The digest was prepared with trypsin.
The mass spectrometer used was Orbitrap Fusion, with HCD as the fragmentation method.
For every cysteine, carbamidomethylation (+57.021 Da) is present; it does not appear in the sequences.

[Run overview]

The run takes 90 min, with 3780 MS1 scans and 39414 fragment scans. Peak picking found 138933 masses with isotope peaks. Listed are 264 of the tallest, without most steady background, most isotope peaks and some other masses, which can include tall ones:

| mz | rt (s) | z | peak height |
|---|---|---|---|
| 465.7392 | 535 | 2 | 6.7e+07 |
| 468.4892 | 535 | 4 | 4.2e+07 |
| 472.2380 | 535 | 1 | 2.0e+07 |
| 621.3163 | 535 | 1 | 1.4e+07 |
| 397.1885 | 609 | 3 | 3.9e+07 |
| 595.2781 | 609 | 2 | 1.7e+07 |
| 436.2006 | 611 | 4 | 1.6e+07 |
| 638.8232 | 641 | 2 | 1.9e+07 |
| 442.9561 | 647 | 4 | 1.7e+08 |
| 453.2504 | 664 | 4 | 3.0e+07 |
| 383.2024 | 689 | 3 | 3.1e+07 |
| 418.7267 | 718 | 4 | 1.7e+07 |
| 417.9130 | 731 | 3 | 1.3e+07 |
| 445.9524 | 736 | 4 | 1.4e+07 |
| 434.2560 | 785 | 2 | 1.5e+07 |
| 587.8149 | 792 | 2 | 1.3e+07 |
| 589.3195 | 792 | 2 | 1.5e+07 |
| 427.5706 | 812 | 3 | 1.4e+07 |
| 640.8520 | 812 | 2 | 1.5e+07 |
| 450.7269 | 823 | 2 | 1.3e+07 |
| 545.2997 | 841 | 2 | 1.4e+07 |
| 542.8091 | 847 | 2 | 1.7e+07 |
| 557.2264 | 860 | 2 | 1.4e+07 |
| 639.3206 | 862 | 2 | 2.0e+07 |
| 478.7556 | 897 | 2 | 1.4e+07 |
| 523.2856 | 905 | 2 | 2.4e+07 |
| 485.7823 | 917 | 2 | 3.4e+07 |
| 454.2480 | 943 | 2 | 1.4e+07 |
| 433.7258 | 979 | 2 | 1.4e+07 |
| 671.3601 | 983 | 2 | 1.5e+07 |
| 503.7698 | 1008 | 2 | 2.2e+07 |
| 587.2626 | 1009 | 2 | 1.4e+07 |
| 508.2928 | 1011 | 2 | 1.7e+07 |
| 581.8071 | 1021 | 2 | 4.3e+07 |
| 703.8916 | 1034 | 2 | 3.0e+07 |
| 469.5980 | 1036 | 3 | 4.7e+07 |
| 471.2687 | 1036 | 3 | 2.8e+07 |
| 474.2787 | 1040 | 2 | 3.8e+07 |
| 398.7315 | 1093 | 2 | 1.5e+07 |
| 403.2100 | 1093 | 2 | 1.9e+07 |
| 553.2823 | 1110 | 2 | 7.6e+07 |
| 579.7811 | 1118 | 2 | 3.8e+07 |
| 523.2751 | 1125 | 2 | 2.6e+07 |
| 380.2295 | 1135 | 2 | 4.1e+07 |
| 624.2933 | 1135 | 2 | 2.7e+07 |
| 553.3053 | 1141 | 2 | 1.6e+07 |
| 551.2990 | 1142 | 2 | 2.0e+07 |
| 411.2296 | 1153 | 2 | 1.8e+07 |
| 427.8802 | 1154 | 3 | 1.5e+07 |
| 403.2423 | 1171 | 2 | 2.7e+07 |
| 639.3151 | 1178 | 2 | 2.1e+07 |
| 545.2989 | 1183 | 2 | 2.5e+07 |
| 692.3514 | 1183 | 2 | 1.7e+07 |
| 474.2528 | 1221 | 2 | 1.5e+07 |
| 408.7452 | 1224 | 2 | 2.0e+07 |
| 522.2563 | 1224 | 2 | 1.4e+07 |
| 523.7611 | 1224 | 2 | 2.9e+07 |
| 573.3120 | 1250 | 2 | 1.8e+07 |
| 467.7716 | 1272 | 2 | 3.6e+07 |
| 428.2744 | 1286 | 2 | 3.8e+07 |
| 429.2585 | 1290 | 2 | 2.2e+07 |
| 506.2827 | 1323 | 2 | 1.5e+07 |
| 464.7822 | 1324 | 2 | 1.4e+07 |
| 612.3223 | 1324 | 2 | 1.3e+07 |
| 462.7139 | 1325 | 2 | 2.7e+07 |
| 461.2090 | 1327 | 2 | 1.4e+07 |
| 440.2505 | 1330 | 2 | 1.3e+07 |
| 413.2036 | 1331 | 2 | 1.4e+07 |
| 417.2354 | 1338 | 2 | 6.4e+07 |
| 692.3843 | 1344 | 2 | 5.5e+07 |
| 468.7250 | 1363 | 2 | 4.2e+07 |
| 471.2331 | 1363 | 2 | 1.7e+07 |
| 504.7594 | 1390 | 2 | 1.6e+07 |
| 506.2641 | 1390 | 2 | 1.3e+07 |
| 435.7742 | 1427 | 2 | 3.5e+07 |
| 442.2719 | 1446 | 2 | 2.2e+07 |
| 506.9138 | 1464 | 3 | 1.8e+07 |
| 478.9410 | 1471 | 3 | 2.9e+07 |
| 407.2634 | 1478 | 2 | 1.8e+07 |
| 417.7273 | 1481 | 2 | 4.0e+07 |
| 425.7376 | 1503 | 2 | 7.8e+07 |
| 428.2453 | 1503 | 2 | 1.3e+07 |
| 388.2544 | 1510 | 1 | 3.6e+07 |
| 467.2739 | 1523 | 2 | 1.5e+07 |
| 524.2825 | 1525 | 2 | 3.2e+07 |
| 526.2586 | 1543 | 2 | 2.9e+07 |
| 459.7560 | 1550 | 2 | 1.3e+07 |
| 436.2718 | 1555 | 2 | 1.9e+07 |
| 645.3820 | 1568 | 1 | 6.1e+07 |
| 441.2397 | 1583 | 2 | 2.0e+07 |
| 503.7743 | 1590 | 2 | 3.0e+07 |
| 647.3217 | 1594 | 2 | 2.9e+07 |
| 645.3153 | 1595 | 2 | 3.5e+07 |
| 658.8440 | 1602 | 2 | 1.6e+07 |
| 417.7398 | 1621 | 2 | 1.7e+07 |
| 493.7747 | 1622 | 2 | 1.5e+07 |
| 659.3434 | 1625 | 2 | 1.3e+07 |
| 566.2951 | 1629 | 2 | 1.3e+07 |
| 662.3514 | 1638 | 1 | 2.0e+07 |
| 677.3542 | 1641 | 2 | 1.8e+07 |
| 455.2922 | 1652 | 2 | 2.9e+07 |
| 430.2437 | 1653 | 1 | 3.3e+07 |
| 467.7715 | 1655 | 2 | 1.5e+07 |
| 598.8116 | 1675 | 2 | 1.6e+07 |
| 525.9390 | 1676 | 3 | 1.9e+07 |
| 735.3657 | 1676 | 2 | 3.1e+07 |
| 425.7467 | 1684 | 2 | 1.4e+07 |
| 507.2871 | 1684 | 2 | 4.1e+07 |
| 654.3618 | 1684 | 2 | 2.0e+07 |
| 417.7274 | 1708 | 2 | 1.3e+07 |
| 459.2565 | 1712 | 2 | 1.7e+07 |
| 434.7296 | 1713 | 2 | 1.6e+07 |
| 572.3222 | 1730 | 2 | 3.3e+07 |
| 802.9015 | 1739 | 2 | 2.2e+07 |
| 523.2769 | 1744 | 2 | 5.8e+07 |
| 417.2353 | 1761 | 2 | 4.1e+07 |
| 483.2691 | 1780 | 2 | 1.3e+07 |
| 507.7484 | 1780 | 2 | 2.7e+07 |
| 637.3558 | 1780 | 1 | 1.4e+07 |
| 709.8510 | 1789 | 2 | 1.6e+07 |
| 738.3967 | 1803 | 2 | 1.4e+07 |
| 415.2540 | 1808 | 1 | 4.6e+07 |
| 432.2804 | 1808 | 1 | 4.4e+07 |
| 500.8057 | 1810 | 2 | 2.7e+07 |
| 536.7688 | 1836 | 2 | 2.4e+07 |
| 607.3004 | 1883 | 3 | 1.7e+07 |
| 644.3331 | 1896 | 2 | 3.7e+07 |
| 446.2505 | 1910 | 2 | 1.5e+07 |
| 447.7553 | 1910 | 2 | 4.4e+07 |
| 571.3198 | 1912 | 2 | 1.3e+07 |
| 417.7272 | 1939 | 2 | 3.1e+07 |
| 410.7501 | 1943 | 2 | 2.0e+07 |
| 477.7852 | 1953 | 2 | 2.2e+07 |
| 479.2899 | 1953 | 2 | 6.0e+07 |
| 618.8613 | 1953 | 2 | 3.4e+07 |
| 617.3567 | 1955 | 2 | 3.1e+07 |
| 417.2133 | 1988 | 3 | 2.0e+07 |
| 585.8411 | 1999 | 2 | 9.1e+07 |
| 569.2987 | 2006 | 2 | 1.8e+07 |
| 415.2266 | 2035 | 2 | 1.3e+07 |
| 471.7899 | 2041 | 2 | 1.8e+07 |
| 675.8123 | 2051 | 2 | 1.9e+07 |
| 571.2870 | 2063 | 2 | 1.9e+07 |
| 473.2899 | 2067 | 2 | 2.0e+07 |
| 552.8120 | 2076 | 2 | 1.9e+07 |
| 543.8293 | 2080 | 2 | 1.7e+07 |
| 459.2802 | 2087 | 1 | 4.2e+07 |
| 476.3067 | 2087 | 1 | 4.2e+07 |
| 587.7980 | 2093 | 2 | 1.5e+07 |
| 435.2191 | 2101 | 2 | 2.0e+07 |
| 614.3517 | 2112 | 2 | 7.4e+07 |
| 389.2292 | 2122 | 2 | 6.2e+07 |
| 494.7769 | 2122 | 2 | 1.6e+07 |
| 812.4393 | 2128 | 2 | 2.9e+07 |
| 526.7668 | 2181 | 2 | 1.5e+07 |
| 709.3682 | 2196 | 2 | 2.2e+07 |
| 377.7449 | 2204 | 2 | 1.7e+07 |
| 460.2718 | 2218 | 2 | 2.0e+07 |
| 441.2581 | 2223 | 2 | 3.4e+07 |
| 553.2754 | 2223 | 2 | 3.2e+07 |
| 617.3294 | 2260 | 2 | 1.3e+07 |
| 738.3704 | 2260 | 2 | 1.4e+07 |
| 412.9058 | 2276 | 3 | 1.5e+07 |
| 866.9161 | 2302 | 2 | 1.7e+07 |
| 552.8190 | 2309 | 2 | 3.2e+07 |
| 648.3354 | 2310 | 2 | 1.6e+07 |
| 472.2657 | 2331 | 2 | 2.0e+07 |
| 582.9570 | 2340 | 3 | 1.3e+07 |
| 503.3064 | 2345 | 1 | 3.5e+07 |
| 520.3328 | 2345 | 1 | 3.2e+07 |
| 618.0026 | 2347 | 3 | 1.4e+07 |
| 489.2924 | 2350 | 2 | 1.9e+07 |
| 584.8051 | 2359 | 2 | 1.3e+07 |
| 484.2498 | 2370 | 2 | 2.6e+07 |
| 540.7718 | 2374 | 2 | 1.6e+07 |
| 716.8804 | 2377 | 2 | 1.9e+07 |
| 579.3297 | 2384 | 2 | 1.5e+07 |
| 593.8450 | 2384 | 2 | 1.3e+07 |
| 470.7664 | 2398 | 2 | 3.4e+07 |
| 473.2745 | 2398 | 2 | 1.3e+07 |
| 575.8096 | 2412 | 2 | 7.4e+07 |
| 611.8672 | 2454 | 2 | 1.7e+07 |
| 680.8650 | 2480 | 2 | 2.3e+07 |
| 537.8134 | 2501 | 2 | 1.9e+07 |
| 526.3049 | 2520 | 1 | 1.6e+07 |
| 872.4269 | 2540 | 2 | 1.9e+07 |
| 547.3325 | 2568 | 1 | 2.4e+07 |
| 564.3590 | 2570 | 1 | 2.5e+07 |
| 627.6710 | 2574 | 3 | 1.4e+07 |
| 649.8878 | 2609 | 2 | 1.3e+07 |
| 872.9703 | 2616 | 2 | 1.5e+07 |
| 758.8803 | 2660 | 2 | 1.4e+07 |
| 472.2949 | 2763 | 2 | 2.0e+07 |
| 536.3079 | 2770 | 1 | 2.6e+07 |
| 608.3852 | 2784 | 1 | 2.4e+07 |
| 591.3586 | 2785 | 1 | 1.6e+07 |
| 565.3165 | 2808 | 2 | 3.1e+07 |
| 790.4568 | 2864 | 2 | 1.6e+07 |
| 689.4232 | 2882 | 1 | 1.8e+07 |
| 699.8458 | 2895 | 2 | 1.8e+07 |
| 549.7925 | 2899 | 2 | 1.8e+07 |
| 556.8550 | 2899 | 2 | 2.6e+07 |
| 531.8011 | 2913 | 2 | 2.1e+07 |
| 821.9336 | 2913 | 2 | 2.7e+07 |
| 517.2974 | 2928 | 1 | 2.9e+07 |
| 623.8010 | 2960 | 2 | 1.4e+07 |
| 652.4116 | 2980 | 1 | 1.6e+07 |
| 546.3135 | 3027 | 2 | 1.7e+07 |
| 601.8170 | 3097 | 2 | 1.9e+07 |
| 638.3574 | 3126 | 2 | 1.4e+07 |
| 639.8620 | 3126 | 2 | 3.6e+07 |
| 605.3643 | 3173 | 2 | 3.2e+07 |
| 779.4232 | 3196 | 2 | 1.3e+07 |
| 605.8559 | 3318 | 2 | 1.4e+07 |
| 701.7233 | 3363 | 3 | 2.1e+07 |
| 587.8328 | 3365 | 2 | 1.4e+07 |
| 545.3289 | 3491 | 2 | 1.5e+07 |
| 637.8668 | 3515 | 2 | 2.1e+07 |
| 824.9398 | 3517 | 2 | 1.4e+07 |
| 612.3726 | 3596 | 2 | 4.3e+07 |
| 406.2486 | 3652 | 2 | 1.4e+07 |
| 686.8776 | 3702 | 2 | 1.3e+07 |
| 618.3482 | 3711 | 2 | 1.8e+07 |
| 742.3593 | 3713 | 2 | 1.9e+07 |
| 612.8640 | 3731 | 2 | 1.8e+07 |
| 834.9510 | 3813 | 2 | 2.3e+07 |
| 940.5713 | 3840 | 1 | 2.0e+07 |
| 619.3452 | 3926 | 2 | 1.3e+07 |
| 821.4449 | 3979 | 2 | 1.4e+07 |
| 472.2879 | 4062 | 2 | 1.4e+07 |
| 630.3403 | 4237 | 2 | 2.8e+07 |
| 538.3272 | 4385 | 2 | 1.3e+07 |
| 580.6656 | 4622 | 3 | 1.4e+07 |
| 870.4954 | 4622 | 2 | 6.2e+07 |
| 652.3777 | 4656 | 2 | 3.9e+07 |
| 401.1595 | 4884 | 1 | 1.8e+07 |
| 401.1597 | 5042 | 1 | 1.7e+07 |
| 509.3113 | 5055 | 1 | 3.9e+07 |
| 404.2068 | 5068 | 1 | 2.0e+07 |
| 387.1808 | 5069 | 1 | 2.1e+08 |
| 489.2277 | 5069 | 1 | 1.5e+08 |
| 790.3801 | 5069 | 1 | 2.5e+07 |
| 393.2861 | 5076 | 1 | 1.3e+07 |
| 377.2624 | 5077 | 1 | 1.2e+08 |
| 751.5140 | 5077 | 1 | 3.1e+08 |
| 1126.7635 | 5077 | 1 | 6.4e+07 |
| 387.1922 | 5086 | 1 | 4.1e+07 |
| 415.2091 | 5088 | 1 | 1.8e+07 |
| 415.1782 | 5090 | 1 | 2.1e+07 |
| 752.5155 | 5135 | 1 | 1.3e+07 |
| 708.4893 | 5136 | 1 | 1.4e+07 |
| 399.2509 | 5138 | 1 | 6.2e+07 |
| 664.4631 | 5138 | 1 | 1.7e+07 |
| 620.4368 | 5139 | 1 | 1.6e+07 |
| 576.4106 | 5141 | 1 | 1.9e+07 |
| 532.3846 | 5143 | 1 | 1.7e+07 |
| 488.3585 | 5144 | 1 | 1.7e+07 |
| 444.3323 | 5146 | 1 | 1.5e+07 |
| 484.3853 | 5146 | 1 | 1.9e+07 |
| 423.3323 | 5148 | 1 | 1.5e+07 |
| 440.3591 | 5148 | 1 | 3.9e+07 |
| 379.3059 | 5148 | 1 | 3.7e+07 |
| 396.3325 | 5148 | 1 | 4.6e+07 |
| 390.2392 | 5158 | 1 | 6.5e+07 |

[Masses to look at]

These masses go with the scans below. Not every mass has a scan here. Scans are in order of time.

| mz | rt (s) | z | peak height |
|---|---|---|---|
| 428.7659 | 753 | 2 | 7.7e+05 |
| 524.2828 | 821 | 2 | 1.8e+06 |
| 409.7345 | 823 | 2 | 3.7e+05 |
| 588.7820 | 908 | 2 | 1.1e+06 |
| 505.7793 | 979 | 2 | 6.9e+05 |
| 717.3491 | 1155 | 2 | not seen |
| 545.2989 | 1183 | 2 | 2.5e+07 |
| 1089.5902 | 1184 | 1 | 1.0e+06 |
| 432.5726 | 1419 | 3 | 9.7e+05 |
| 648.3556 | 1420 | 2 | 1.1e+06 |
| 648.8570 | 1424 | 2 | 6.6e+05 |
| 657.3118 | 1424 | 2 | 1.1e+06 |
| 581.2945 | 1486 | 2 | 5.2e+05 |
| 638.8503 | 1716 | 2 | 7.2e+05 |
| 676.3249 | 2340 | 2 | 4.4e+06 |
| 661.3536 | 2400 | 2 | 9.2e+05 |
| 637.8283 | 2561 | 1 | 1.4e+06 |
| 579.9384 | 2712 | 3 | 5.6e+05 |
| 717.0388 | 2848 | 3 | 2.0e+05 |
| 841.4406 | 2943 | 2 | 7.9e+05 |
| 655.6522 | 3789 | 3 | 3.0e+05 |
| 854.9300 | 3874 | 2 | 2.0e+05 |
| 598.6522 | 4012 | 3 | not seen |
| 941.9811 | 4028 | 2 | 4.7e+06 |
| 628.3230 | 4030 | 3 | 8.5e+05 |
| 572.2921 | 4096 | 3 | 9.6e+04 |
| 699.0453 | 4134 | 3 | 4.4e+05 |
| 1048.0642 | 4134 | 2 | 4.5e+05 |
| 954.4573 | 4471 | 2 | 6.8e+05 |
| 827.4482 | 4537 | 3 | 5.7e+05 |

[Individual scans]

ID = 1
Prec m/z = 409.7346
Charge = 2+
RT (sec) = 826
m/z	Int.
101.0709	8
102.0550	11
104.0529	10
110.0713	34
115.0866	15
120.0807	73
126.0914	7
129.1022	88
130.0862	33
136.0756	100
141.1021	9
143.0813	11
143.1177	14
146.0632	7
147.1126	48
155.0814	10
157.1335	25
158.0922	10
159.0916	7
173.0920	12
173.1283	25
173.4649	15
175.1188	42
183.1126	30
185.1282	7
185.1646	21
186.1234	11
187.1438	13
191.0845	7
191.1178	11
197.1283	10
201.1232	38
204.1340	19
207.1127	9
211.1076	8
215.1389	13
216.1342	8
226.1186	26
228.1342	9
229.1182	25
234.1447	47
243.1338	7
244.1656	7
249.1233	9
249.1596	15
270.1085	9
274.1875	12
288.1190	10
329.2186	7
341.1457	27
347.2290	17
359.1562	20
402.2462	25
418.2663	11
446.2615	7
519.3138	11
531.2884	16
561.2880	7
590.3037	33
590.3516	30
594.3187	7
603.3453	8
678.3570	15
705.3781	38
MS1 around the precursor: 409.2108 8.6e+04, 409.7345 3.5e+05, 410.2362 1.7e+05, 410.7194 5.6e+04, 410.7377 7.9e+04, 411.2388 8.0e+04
First choice: IDATAISK
Estimated confidence: 0.99
What each peak is: 147.1126 -> y(1)+; 234.1447 -> y(2)+; 347.2290 -> y(3)+; 418.2663 -> y(4)+; 519.3138 -> y(5)+; 590.3516 -> y(6)+; 705.3781 -> y(7)+; 229.1182 -> b(2)+; 129.1022 -> y(1)-H2O+; 130.0862 -> y(1)-NH3+; 216.1342 -> y(2)-H2O+; 329.2186 -> y(3)-H2O+; 211.1076 -> b(2)-H2O+; 201.1232 -> a(2)+; 270.1085 -> int. DAT-H2O; 288.1190 -> int. DAT; 359.1562 -> int. DATA

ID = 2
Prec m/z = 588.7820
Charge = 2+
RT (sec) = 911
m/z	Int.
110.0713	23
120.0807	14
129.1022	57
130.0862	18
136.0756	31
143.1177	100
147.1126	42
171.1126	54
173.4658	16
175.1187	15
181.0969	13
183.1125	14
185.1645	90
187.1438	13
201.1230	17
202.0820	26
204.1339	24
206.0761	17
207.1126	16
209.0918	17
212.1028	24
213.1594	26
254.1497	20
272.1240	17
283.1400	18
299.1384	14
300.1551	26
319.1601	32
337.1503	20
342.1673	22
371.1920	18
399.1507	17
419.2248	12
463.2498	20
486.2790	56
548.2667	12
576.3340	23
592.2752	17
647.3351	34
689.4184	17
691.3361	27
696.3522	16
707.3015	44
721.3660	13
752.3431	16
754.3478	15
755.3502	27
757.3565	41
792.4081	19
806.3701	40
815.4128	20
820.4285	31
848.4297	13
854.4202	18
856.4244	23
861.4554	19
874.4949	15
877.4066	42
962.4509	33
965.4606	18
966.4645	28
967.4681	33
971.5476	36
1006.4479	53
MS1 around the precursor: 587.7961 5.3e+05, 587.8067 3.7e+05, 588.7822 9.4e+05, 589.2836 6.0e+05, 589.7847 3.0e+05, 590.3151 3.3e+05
First choice: AVEAVDECVGK
Estimated confidence: 0.99
What each peak is: 147.1126 -> y(1)+; 204.1339 -> y(2)+; 592.2752 -> y(5)+; 707.3015 -> y(6)+; 806.3701 -> y(7)+; 877.4066 -> y(8)+; 1006.4479 -> y(9)+; 171.1126 -> b(2)+; 300.1551 -> b(3)+; 371.1920 -> b(4)+; 129.1022 -> y(1)-H2O+; 130.0862 -> y(1)-NH3+; 143.1177 -> a(2)+

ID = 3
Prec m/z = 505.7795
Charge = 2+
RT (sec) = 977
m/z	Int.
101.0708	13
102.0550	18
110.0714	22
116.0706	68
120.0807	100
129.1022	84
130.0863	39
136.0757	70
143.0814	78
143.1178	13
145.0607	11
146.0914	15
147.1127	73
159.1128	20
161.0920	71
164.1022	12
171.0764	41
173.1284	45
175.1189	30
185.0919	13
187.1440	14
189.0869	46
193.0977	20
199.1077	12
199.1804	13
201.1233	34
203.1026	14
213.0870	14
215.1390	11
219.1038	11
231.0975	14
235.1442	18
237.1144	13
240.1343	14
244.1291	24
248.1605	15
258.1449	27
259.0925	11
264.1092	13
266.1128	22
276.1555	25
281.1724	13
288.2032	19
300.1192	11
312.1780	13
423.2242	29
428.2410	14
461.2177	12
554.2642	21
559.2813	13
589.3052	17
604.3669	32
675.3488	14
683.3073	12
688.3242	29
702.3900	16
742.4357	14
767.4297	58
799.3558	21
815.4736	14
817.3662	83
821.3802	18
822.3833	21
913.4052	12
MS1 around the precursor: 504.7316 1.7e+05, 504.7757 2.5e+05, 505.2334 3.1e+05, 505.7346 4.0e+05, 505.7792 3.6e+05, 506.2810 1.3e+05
First choice: SGVYVASVTK
Estimated confidence: 0.98
What each peak is: 147.1127 -> y(1)+; 248.1605 -> y(2)+; 604.3669 -> y(6)+; 767.4297 -> y(7)+; 145.0607 -> b(2)+; 244.1291 -> b(3)+; 129.1022 -> y(1)-H2O+; 130.0863 -> y(1)-NH3+; 136.0757 -> immonium Y

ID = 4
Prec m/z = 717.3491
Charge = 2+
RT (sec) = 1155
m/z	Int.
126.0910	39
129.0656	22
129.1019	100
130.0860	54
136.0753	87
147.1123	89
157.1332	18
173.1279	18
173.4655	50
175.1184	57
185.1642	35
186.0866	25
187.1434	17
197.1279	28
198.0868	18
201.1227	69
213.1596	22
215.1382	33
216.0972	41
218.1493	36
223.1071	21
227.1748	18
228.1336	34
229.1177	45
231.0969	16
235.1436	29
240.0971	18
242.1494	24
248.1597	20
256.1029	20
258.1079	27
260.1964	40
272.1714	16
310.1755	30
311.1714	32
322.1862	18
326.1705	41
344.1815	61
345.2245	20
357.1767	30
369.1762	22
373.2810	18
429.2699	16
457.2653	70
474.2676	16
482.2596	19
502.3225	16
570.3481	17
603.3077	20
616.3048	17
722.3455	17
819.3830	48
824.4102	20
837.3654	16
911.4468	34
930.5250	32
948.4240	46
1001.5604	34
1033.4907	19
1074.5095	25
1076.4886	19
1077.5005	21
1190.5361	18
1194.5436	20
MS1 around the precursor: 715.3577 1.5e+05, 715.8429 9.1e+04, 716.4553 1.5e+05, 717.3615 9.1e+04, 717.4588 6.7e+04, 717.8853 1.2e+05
First choice: GAINQETDEEGLR selected as M+2
Estimated confidence: 0.85
What each peak is: 175.1184 -> y(1)+; 345.2245 -> y(3)+; 474.2676 -> y(4)+; 603.3077 -> y(5)+; 819.3830 -> y(7)+; 948.4240 -> y(8)+; 1076.4886 -> y(9)+; 1190.5361 -> y(10)+; 129.0656 -> b(2)+; 242.1494 -> b(3)+; 1077.5005 -> y(9)+ M+1

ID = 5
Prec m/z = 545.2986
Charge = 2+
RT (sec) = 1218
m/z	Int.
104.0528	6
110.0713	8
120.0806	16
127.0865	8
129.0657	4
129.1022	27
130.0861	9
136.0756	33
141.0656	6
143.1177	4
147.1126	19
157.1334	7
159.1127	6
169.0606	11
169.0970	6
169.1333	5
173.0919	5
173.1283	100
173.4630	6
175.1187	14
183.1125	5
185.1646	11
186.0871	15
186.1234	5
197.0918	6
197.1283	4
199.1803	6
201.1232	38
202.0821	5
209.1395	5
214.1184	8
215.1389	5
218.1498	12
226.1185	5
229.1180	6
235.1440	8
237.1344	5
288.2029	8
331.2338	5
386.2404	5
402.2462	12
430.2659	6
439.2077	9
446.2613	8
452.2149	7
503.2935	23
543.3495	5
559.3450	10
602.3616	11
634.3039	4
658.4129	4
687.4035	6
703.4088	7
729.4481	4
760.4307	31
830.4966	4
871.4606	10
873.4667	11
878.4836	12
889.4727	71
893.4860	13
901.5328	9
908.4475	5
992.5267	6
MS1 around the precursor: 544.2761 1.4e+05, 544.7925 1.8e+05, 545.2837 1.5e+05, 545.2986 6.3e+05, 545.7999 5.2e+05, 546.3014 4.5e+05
First choice: VNGEQLDLAK selected as M+3
Estimated confidence: 0.99
What each peak is: 147.1126 -> y(1)+; 218.1498 -> y(2)+; 331.2338 -> y(3)+; 446.2613 -> y(4)+; 559.3450 -> y(5)+; 687.4035 -> y(6)+; 873.4667 -> y(8)+; 214.1184 -> b(2)+; 129.1022 -> y(1)-H2O+; 130.0861 -> y(1)-NH3+; 201.1232 -> y(2)-NH3+; 197.0918 -> b(2)-NH3+; 186.1234 -> a(2)+
Probably mixed in: TVEGTVTGAVR [z=2] - 175.1187 -> y(1)+; 402.2462 -> y(4)+; 503.2935 -> y(5)+; 602.3616 -> y(6)+; 703.4088 -> y(7)+; 760.4307 -> y(8)+; 889.4727 -> y(9)+

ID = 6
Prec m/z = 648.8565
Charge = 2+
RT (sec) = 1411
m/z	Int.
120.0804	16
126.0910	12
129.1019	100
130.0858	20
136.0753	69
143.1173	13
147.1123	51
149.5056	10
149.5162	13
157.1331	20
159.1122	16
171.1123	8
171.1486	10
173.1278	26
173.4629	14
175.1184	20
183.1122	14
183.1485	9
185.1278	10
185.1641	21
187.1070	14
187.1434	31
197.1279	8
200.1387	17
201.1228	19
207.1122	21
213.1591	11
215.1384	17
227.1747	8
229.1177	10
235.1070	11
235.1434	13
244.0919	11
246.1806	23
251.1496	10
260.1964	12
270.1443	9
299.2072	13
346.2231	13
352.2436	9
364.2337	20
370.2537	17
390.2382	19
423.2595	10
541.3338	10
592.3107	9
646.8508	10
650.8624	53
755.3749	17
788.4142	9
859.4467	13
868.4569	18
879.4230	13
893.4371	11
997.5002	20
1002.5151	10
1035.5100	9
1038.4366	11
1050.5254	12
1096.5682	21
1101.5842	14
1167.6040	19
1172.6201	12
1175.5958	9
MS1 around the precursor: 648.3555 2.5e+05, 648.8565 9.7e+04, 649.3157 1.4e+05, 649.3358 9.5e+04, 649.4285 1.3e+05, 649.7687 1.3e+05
First choice: KAVEM[Oxidation]YIQAVK selected as M+1
Estimated confidence: 0.99
What each peak is: 147.1123 -> y(1)+; 246.1806 -> y(2)+; 868.4569 -> y(7)+; 997.5002 -> y(8)+; 1096.5682 -> y(9)+; 1167.6040 -> y(10)+; 200.1387 -> b(2)+; 299.2072 -> b(3)+; 1050.5254 -> b(9)+; 129.1019 -> y(1)-H2O+; 130.0858 -> y(1)-NH3+; 541.3338 -> y(5)-NH3+; 183.1122 -> b(2)-NH3+; 136.0753 -> immonium Y

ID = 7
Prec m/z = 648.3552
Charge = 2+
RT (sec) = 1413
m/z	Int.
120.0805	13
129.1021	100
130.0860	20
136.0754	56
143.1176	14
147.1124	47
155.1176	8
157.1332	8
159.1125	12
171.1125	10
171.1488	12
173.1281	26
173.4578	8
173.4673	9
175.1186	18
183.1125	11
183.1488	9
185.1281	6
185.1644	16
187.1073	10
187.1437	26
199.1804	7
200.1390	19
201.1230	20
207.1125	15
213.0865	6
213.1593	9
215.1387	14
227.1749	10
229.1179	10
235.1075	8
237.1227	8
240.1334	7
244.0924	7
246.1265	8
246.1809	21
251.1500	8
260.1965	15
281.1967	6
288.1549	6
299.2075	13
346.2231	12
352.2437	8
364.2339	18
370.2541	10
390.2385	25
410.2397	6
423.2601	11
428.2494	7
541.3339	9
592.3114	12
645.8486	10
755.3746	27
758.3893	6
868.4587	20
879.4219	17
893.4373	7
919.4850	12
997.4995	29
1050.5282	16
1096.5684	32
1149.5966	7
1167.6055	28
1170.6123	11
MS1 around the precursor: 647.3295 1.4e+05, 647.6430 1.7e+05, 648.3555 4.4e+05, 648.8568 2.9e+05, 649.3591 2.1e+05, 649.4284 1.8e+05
First choice: KAVEM[Oxidation]YIQAVK
Estimated confidence: 0.99
What each peak is: 147.1124 -> y(1)+; 246.1809 -> y(2)+; 868.4587 -> y(7)+; 997.4995 -> y(8)+; 1096.5684 -> y(9)+; 1167.6055 -> y(10)+; 200.1390 -> b(2)+; 299.2075 -> b(3)+; 428.2494 -> b(4)+; 1050.5282 -> b(9)+; 1149.5966 -> b(10)+; 129.1021 -> y(1)-H2O+; 130.0860 -> y(1)-NH3+; 541.3339 -> y(5)-NH3+; 183.1125 -> b(2)-NH3+; 281.1967 -> b(3)-H2O+; 410.2397 -> b(4)-H2O+; 136.0754 -> immonium Y

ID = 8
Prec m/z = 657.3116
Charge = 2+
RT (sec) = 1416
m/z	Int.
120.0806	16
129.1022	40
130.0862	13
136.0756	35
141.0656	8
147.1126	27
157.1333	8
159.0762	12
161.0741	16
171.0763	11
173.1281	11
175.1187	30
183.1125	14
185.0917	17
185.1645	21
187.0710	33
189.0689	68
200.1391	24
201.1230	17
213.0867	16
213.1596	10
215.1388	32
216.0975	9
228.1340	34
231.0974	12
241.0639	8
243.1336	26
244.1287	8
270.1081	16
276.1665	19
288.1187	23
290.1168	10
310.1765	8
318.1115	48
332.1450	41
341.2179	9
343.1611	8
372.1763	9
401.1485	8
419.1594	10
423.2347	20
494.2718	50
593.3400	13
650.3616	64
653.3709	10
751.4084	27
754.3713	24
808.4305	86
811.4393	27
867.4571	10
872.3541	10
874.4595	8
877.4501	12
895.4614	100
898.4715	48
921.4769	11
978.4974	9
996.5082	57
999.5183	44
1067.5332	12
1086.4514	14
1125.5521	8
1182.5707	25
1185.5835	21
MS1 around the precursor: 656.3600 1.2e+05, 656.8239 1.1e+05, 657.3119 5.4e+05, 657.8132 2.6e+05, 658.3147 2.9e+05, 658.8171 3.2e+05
First choice: MGETSGTGVAFTR
Estimated confidence: 0.99
What each peak is: 175.1187 -> y(1)+; 276.1665 -> y(2)+; 423.2347 -> y(3)+; 494.2718 -> y(4)+; 593.3400 -> y(5)+; 650.3616 -> y(6)+; 751.4084 -> y(7)+; 808.4305 -> y(8)+; 895.4614 -> y(9)+; 996.5082 -> y(10)+; 1125.5521 -> y(11)+; 1182.5707 -> y(12)+; 189.0689 -> b(2)+; 318.1115 -> b(3)+; 419.1594 -> b(4)+; 877.4501 -> y(9)-H2O+; 978.4974 -> y(10)-H2O+; 401.1485 -> b(4)-H2O+; 161.0741 -> a(2)+; 290.1168 -> a(3)+; 141.0656 -> int. GT-H2O; 159.0762 -> int. GT; 187.0710 -> int. GE; 213.0867 -> int. ET-H2O; 216.0975 -> int. GTG; 228.1340 -> int. GVA; 231.0974 -> int. ET; 270.1081 -> int. GET-H2O; 288.1187 -> int. GET; 120.0806 -> immonium F

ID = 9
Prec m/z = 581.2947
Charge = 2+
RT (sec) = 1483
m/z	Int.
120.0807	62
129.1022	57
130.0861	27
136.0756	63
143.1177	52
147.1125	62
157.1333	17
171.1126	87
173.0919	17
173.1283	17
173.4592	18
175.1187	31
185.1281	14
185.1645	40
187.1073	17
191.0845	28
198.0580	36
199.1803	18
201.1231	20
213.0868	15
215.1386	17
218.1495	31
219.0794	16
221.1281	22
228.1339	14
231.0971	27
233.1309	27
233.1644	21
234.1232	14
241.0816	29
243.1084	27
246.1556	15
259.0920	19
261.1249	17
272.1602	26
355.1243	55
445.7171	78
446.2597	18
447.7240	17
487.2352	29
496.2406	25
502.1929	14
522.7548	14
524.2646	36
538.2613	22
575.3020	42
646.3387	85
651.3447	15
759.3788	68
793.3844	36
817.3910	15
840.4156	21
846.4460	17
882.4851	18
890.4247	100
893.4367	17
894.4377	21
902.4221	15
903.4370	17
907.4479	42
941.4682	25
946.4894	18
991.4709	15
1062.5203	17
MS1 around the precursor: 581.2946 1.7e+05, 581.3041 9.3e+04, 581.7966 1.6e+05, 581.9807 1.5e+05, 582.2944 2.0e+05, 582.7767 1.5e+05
First choice: VATPGMDTIEK
Estimated confidence: 0.99
What each peak is: 147.1125 -> y(1)+; 890.4247 -> y(8)+; 445.7171 -> y(8)++; 991.4709 -> y(9)+; 496.2406 -> y(9)++; 1062.5203 -> y(10)+; 171.1126 -> b(2)+; 272.1602 -> b(3)+; 129.1022 -> y(1)-H2O+; 130.0861 -> y(1)-NH3+; 487.2352 -> y(9)-H2O++; 522.7548 -> y(10)-H2O++; 143.1177 -> a(2)+; 502.1929 -> int. PGMDT

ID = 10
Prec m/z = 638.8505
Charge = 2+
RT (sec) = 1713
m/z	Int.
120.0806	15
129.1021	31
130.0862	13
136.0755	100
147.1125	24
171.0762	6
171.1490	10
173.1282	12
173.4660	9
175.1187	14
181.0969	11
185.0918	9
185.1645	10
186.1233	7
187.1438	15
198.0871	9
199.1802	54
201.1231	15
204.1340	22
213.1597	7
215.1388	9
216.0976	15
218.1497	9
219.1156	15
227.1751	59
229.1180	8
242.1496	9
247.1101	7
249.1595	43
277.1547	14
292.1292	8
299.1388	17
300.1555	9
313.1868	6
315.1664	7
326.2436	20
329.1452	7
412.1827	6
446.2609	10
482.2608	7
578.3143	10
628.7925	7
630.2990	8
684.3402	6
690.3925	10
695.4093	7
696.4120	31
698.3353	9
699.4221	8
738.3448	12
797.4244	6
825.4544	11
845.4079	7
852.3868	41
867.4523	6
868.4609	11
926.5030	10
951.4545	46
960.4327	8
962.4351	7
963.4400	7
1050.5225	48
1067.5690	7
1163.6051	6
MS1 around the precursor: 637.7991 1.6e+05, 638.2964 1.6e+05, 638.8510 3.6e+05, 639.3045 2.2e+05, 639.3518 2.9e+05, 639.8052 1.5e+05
First choice: ILVVNCGSSSLK
Estimated confidence: 0.98
What each peak is: 147.1125 -> y(1)+; 578.3143 -> y(6)+; 738.3448 -> y(7)+; 852.3868 -> y(8)+; 951.4545 -> y(9)+; 1050.5225 -> y(10)+; 1163.6051 -> y(11)+; 227.1751 -> b(2)+; 326.2436 -> b(3)+; 129.1021 -> y(1)-H2O+; 130.0862 -> y(1)-NH3+; 199.1802 -> a(2)+; 313.1868 -> int. VVN

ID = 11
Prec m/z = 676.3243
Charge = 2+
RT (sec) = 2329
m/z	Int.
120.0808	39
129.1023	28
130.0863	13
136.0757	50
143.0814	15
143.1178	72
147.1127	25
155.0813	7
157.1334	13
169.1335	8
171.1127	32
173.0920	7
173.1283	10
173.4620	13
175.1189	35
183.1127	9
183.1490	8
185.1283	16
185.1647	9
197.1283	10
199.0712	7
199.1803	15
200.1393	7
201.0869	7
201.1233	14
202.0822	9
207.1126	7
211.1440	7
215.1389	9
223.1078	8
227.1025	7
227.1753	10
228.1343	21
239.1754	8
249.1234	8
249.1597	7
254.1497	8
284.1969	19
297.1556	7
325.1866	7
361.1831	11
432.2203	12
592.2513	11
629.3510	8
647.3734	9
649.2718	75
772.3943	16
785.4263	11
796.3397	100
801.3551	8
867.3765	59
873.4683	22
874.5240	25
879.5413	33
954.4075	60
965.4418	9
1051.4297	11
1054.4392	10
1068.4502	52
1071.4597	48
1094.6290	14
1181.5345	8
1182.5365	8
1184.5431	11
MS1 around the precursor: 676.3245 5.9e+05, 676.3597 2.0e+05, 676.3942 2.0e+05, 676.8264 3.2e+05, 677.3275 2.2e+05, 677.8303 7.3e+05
First choice: GIINSAFGCAGER
Estimated confidence: 0.99
What each peak is: 175.1189 -> y(1)+; 361.1831 -> y(3)+; 432.2203 -> y(4)+; 592.2513 -> y(5)+; 649.2718 -> y(6)+; 796.3397 -> y(7)+; 867.3765 -> y(8)+; 954.4075 -> y(9)+; 1068.4502 -> y(10)+; 1181.5345 -> y(11)+; 171.1127 -> b(2)+; 284.1969 -> b(3)+; 1051.4297 -> y(10)-NH3+; 143.1178 -> a(2)+; 199.1803 -> int. II-CO; 200.1393 -> int. IN-CO; 202.0822 -> int. NS; 227.1753 -> int. II; 228.1343 -> int. IN; 120.0808 -> immonium F; 1182.5365 -> y(11)+ M+1

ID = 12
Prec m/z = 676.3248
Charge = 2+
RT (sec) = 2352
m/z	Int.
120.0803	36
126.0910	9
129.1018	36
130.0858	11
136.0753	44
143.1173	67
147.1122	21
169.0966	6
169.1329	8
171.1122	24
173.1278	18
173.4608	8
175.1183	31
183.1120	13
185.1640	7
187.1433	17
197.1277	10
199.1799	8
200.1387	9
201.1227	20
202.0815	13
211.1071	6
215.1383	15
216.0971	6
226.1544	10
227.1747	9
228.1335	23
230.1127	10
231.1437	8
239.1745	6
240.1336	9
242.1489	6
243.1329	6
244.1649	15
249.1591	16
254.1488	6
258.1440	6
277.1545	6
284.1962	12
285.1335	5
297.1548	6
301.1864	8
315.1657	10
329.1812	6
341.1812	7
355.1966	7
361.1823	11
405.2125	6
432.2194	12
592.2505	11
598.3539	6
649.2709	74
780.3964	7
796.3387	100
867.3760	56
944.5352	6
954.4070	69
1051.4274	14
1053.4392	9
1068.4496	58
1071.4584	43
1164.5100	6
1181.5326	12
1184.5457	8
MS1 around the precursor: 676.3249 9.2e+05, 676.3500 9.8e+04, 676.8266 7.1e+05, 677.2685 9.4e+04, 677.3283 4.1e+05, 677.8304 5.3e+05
The same precursor as scan 11 and at about the same time. Shared peaks include that scan's y(4)+, y(5)+, y(6)+, y(7)+, y(8)+, y(9)+, y(10)+ and y(11)+.
First choice: GIINSAFGCAGER
Estimated confidence: 0.99
What each peak is: 175.1183 -> y(1)+; 361.1823 -> y(3)+; 432.2194 -> y(4)+; 592.2505 -> y(5)+; 649.2709 -> y(6)+; 796.3387 -> y(7)+; 867.3760 -> y(8)+; 954.4070 -> y(9)+; 1068.4496 -> y(10)+; 1181.5326 -> y(11)+; 171.1122 -> b(2)+; 284.1962 -> b(3)+; 1051.4274 -> y(10)-NH3+; 1164.5100 -> y(11)-NH3+; 143.1173 -> a(2)+; 199.1799 -> int. II-CO; 200.1387 -> int. IN-CO; 202.0815 -> int. NS; 227.1747 -> int. II; 228.1335 -> int. IN; 297.1548 -> int. INS-H2O; 315.1657 -> int. INS; 120.0803 -> immonium F

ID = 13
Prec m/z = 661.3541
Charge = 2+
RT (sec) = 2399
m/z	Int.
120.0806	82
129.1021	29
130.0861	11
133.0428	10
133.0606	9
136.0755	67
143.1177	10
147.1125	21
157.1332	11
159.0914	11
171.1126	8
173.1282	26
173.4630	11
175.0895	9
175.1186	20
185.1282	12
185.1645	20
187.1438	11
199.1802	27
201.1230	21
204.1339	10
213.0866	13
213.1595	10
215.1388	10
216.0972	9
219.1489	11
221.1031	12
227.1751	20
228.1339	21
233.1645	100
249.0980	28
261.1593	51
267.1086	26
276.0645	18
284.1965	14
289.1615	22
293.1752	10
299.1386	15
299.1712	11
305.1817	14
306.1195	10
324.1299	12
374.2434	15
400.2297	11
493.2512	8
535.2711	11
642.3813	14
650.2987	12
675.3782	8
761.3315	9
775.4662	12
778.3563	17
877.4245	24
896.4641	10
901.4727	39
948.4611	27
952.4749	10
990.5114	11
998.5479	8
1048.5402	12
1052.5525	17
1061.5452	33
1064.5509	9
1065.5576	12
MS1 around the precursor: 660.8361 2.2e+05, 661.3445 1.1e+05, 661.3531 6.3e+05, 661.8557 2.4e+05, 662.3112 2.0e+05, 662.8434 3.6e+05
First choice: FILAVQDTETGK
Estimated confidence: 0.99
What each peak is: 147.1125 -> y(1)+; 204.1339 -> y(2)+; 305.1817 -> y(3)+; 535.2711 -> y(5)+; 650.2987 -> y(6)+; 778.3563 -> y(7)+; 877.4245 -> y(8)+; 948.4611 -> y(9)+; 1061.5452 -> y(10)+; 261.1593 -> b(2)+; 374.2434 -> b(3)+; 129.1021 -> y(1)-H2O+; 130.0861 -> y(1)-NH3+; 761.3315 -> y(7)-NH3+; 233.1645 -> a(2)+; 284.1965 -> int. LAV; 299.1712 -> int. AVQ; 120.0806 -> immonium F

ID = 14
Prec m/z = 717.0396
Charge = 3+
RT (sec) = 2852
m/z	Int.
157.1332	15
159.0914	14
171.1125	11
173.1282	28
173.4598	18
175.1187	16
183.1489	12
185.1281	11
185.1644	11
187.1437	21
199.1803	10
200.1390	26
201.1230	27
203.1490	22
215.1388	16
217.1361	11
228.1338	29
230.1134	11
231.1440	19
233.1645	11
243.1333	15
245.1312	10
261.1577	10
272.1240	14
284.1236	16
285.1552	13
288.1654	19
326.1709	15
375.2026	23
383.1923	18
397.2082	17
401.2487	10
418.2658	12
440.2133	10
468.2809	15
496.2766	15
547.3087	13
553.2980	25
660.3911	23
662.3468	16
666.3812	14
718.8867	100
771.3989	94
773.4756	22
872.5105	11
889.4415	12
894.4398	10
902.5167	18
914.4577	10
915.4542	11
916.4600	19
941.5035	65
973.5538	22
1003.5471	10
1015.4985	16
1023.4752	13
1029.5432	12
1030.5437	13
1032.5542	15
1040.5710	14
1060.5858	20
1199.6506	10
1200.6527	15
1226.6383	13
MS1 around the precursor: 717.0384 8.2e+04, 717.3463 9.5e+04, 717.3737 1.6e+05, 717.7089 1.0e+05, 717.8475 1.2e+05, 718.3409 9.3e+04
First choice: KAPAFEEQSTSAEILETGIK
Estimated confidence: 0.90
What each peak is: 418.2658 -> y(4)+; 547.3087 -> y(5)+; 660.3911 -> y(6)+; 773.4756 -> y(7)+; 902.5167 -> y(8)+; 973.5538 -> y(9)+; 1060.5858 -> y(10)+; 200.1390 -> b(2)+; 201.1230 -> y(4)-NH3++

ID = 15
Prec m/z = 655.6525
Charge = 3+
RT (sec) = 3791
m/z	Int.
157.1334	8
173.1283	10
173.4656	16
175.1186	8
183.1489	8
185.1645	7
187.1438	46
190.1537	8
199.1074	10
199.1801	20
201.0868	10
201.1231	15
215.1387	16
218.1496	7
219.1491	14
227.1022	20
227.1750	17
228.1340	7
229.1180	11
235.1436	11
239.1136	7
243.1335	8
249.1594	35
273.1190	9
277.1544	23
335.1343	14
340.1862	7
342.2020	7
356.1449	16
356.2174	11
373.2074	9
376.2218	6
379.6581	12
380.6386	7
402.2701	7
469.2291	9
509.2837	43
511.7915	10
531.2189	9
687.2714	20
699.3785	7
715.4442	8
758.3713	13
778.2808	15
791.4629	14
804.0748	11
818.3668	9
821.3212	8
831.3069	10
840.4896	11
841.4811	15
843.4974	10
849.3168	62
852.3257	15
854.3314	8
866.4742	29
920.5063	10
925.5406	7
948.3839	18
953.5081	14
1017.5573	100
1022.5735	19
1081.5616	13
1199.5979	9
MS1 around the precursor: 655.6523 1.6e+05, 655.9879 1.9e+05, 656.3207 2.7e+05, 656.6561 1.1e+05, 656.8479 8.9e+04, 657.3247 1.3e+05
First choice: HEYTSCAVPEELFAAIK
Estimated confidence: 0.90
What each peak is: 402.2701 -> y(4)+; 791.4629 -> y(7)+; 920.5063 -> y(8)+; 1017.5573 -> y(9)+; 509.2837 -> y(9)++; 531.2189 -> b(4)+; 778.2808 -> b(6)+; 849.3168 -> b(7)+; 948.3839 -> b(8)+; 380.6386 -> b(6)-H2O++; 831.3069 -> b(7)-H2O+; 239.1136 -> a(2)+; 821.3212 -> a(7)+; 356.1449 -> int. PEE; 469.2291 -> int. PEEL

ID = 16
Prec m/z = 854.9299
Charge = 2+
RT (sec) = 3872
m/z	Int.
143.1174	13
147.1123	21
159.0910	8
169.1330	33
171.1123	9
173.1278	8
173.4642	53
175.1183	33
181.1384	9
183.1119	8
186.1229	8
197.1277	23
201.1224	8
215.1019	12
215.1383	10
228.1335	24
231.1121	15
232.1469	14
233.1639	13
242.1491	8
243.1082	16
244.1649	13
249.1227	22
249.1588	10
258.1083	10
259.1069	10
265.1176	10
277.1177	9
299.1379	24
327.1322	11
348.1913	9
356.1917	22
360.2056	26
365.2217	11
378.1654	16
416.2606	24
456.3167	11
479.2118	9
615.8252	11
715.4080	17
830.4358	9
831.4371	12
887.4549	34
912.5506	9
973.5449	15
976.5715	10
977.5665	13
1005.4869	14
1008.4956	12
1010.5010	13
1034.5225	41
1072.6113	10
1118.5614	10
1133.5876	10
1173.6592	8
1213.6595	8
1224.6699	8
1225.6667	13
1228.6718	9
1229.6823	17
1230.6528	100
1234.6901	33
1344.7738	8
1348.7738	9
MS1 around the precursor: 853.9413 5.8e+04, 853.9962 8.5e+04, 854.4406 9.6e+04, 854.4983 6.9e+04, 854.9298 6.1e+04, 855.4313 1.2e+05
First choice: VDYTPVFGDAIDLQR
Estimated confidence: 0.99
What each peak is: 175.1183 -> y(1)+; 416.2606 -> y(3)+; 715.4080 -> y(6)+; 830.4358 -> y(7)+; 887.4549 -> y(8)+; 1034.5225 -> y(9)+; 1133.5876 -> y(10)+; 1230.6528 -> y(11)+; 615.8252 -> y(11)++; 215.1019 -> b(2)+; 378.1654 -> b(3)+; 479.2118 -> b(4)+

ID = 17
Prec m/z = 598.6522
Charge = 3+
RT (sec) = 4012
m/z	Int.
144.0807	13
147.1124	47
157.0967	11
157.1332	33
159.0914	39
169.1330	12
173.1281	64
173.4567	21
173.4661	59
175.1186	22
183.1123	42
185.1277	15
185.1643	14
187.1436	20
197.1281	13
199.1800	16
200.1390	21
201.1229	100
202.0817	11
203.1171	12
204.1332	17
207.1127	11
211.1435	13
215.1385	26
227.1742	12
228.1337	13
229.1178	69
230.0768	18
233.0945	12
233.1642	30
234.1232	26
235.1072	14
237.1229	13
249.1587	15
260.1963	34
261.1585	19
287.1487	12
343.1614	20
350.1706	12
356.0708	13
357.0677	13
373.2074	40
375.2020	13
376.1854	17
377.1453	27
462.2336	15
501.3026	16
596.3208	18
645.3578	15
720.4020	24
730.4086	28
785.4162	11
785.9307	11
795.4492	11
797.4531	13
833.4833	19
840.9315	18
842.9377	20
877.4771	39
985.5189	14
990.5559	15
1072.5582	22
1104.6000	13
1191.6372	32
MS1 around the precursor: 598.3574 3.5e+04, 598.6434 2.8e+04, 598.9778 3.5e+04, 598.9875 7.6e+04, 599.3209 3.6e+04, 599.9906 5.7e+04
First choice: IDNFLSNLFTQKPEK
Estimated confidence: 0.99
What each peak is: 147.1124 -> y(1)+; 373.2074 -> y(3)+; 501.3026 -> y(4)+; 730.4086 -> y(6)+; 877.4771 -> y(7)+; 990.5559 -> y(8)+; 1104.6000 -> y(9)+; 1191.6372 -> y(10)+; 596.3208 -> y(10)++; 840.9315 -> y(14)++; 229.1178 -> b(2)+; 343.1614 -> b(3)+; 201.1229 -> a(2)+; 375.2020 -> int. NFL; 377.1453 -> int. DNF; 462.2336 -> int. NFLS

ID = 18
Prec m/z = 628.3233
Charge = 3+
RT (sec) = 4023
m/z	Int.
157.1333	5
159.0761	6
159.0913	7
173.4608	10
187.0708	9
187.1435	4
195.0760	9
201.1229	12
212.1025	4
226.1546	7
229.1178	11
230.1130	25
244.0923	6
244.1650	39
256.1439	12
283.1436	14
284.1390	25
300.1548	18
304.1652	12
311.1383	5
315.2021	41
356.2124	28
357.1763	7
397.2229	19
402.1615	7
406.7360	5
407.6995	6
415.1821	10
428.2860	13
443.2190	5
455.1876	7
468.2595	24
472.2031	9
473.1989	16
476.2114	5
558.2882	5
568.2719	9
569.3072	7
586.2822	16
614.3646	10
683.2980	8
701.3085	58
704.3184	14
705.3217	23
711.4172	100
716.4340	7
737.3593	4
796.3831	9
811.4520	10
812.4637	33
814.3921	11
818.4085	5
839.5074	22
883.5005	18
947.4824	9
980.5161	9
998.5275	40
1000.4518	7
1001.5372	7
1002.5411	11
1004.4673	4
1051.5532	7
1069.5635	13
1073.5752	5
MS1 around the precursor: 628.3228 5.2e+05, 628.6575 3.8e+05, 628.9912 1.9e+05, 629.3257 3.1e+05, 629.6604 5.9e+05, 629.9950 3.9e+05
First choice: TQGDAIDLADATPWIAPK
Estimated confidence: 0.99
What each peak is: 244.1650 -> y(2)+; 315.2021 -> y(3)+; 428.2860 -> y(4)+; 614.3646 -> y(5)+; 711.4172 -> y(6)+; 356.2124 -> y(6)++; 812.4637 -> y(7)+; 406.7360 -> y(7)++; 883.5005 -> y(8)+; 998.5275 -> y(9)+; 1069.5635 -> y(10)+; 230.1130 -> b(2)+; 402.1615 -> b(4)+; 473.1989 -> b(5)+; 586.2822 -> b(6)+; 701.3085 -> b(7)+; 814.3921 -> b(8)+; 1000.4518 -> b(10)+; 226.1546 -> y(2)-H2O+; 980.5161 -> y(9)-H2O+; 1051.5532 -> y(10)-H2O+; 212.1025 -> b(2)-H2O+; 455.1876 -> b(5)-H2O+; 568.2719 -> b(6)-H2O+; 683.2980 -> b(7)-H2O+; 796.3831 -> b(8)-H2O+; 558.2882 -> a(6)+; 159.0761 -> int. DA-CO; 187.0708 -> int. DA; 201.1229 -> int. ID-CO; 229.1178 -> int. ID; 244.0923 -> int. GDA; 256.1439 -> int. PW-CO; 284.1390 -> int. PW; 300.1548 -> int. DAI; 357.1763 -> int. GDAI; 397.2229 -> int. PWI; 415.1821 -> int. DAID; 468.2595 -> int. PWIA; 159.0913 -> immonium W

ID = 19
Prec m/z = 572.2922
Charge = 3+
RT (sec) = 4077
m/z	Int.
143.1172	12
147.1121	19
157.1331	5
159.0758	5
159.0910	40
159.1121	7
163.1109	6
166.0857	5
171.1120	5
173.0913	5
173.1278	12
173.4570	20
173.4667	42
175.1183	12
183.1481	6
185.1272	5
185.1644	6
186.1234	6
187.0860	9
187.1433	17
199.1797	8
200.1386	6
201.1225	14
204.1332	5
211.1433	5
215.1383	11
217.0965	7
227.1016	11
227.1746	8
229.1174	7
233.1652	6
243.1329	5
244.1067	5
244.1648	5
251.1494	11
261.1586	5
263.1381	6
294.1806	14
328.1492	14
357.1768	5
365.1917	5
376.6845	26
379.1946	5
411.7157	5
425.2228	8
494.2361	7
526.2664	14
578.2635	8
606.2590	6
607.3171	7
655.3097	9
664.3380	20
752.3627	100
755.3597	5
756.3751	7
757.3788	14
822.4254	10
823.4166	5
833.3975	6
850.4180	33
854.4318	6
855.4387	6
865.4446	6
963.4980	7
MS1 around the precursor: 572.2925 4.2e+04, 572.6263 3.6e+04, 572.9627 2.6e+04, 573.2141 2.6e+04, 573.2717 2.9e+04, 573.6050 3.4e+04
First choice: IHNELGWLPETMFK
Estimated confidence: 0.99
What each peak is: 147.1121 -> y(1)+; 294.1806 -> y(2)+; 425.2228 -> y(3)+; 526.2664 -> y(4)+; 655.3097 -> y(5)+; 752.3627 -> y(6)+; 376.6845 -> y(6)++; 865.4446 -> y(7)+; 251.1494 -> b(2)+; 365.1917 -> b(3)+; 494.2361 -> b(4)+; 607.3171 -> b(5)+; 664.3380 -> b(6)+; 850.4180 -> b(7)+; 963.4980 -> b(8)+; 833.3975 -> b(7)-NH3+; 822.4254 -> a(7)+; 143.1172 -> int. LG-CO; 171.1120 -> int. LG; 183.1481 -> int. LP-CO; 211.1433 -> int. LP; 215.1383 -> int. EL-CO; 227.1016 -> int. PE; 243.1329 -> int. EL; 244.1067 -> int. GW; 328.1492 -> int. PET; 357.1768 -> int. NEL; 606.2590 -> int. PETMF; 159.0910 -> immonium W

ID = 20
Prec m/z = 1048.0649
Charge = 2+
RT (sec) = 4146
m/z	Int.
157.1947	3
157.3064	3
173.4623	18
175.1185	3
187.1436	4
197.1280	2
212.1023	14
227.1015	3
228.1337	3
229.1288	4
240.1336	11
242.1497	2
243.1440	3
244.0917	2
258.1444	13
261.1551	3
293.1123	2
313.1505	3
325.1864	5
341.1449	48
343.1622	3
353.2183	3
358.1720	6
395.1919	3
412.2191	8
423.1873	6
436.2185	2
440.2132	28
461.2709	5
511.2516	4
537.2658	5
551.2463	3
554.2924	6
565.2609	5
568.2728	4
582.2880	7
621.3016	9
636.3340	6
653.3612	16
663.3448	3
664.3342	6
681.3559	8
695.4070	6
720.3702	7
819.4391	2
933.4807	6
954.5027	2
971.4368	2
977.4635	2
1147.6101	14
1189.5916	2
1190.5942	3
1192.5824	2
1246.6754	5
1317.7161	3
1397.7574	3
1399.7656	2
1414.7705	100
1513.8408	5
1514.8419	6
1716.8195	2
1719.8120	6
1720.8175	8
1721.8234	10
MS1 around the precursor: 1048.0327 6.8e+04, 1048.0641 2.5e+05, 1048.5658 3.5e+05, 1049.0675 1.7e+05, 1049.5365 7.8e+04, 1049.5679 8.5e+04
First choice: AGLPNEVPAVTLNVVCGSGLK
Estimated confidence: 0.99
What each peak is: 461.2709 -> y(5)+; 621.3016 -> y(6)+; 720.3702 -> y(7)+; 819.4391 -> y(8)+; 933.4807 -> y(9)+; 1147.6101 -> y(11)+; 1246.6754 -> y(12)+; 1317.7161 -> y(13)+; 1414.7705 -> y(14)+; 1513.8408 -> y(15)+; 242.1497 -> b(3)+; 582.2880 -> b(6)+; 681.3559 -> b(7)+; 436.2185 -> b(5)-NH3+; 565.2609 -> b(6)-NH3+; 663.3448 -> b(7)-H2O+; 664.3342 -> b(7)-NH3+; 554.2924 -> a(6)+; 653.3612 -> a(7)+; 240.1336 -> int. SGL-H2O; 258.1444 -> int. SGL; 325.1864 -> int. LPN; 341.1449 -> int. PNE; 343.1622 -> int. NEV; 440.2132 -> int. PNEV; 537.2658 -> int. PNEVP; 1514.8419 -> y(15)+ M+1

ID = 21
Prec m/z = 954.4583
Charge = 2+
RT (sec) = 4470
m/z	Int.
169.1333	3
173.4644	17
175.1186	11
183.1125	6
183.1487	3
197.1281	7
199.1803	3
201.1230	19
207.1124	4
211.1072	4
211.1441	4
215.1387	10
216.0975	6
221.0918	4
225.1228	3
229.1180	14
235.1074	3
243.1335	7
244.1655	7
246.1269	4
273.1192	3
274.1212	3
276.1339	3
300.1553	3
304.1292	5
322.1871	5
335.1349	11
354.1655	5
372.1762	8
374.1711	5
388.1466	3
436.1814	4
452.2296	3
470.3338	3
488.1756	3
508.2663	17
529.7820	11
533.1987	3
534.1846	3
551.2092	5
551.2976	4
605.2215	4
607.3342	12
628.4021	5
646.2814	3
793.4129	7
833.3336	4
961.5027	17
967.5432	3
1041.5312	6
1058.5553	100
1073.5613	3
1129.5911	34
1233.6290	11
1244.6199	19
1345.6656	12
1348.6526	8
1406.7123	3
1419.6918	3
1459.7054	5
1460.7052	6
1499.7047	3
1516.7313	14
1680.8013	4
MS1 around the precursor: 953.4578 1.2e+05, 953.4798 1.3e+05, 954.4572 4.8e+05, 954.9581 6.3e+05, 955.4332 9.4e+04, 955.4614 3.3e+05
First choice: EVYGNTDAPPAWVWFR
Estimated confidence: 0.99
What each peak is: 175.1186 -> y(1)+; 322.1871 -> y(2)+; 508.2663 -> y(3)+; 607.3342 -> y(4)+; 793.4129 -> y(5)+; 961.5027 -> y(7)+; 1058.5553 -> y(8)+; 529.7820 -> y(8)++; 1129.5911 -> y(9)+; 1244.6199 -> y(10)+; 1345.6656 -> y(11)+; 1459.7054 -> y(12)+; 1516.7313 -> y(13)+; 229.1180 -> b(2)+; 1041.5312 -> y(8)-NH3+; 1499.7047 -> y(13)-NH3+; 211.1072 -> b(2)-H2O+; 374.1711 -> b(3)-H2O+; 646.2814 -> b(6)-H2O+; 833.3336 -> b(8)-NH3+; 201.1230 -> a(2)+; 216.0975 -> int. NT; 221.0918 -> int. YG; 273.1192 -> int. GNT; 335.1349 -> int. YGN; 388.1466 -> int. GNTD; 436.1814 -> int. YGNT; 452.2296 -> int. PPAW; 551.2976 -> int. PPAWV; 1460.7052 -> y(12)+ M+1

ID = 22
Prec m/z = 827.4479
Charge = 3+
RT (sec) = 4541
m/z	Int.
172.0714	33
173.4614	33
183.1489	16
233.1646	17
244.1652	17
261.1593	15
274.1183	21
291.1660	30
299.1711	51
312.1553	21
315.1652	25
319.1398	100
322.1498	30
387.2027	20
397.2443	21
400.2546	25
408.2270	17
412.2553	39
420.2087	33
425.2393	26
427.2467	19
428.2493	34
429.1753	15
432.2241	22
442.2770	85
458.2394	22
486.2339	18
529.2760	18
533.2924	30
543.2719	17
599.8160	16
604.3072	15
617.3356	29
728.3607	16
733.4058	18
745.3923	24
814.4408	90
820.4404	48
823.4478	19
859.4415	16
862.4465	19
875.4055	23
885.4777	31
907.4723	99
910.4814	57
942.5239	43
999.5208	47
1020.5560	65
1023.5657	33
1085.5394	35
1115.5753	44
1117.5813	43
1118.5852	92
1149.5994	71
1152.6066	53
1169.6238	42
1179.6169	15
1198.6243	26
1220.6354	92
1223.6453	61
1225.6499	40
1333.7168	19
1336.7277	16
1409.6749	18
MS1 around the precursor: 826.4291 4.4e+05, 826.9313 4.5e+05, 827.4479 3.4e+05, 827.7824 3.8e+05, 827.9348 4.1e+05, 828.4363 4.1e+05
First choice: LGHFEAYGPILLGLNAPINDLSR
Estimated confidence: 0.90
What each peak is: 604.3072 -> y(5)+; 814.4408 -> y(7)+; 885.4777 -> y(8)+; 999.5208 -> y(9)+; 1169.6238 -> y(11)+; 875.4055 -> b(8)+; 1085.5394 -> b(10)+; 543.2719 -> b(10)++; 1198.6243 -> b(11)+; 599.8160 -> b(11)++; 1152.6066 -> y(11)-NH3+

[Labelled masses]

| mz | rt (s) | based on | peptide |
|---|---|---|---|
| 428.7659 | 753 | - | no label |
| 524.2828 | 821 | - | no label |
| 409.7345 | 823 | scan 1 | IDATAISK |
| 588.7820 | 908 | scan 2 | AVEAVDECVGK |
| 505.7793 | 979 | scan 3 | SGVYVASVTK |
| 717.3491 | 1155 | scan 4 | GAINQETDEEGLR selected as M+2 |
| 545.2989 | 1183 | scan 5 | VNGEQLDLAK selected as M+3 |
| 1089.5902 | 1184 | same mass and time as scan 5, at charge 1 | VNGEQLDLAK selected as M+3 |
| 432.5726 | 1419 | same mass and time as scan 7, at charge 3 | KAVEM[Oxidation]YIQAVK |
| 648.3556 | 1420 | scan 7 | KAVEM[Oxidation]YIQAVK |
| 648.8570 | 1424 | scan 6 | KAVEM[Oxidation]YIQAVK selected as M+1 |
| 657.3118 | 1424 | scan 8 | MGETSGTGVAFTR |
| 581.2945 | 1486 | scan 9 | VATPGMDTIEK |
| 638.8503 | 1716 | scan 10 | ILVVNCGSSSLK |
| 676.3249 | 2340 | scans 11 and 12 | GIINSAFGCAGER |
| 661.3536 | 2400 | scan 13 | FILAVQDTETGK |
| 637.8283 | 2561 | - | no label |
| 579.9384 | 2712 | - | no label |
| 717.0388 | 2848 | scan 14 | KAPAFEEQSTSAEILETGIK |
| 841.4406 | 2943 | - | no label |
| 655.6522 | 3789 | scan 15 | HEYTSCAVPEELFAAIK |
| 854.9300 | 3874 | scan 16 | VDYTPVFGDAIDLQR |
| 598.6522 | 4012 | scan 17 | IDNFLSNLFTQKPEK |
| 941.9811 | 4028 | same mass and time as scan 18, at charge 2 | TQGDAIDLADATPWIAPK |
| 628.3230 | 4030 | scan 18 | TQGDAIDLADATPWIAPK |
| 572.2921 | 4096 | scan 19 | IHNELGWLPETMFK |
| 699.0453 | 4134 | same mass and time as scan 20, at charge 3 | AGLPNEVPAVTLNVVCGSGLK |
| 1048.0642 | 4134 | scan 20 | AGLPNEVPAVTLNVVCGSGLK |
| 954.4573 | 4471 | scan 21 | EVYGNTDAPPAWVWFR |
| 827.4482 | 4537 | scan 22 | LGHFEAYGPILLGLNAPINDLSR |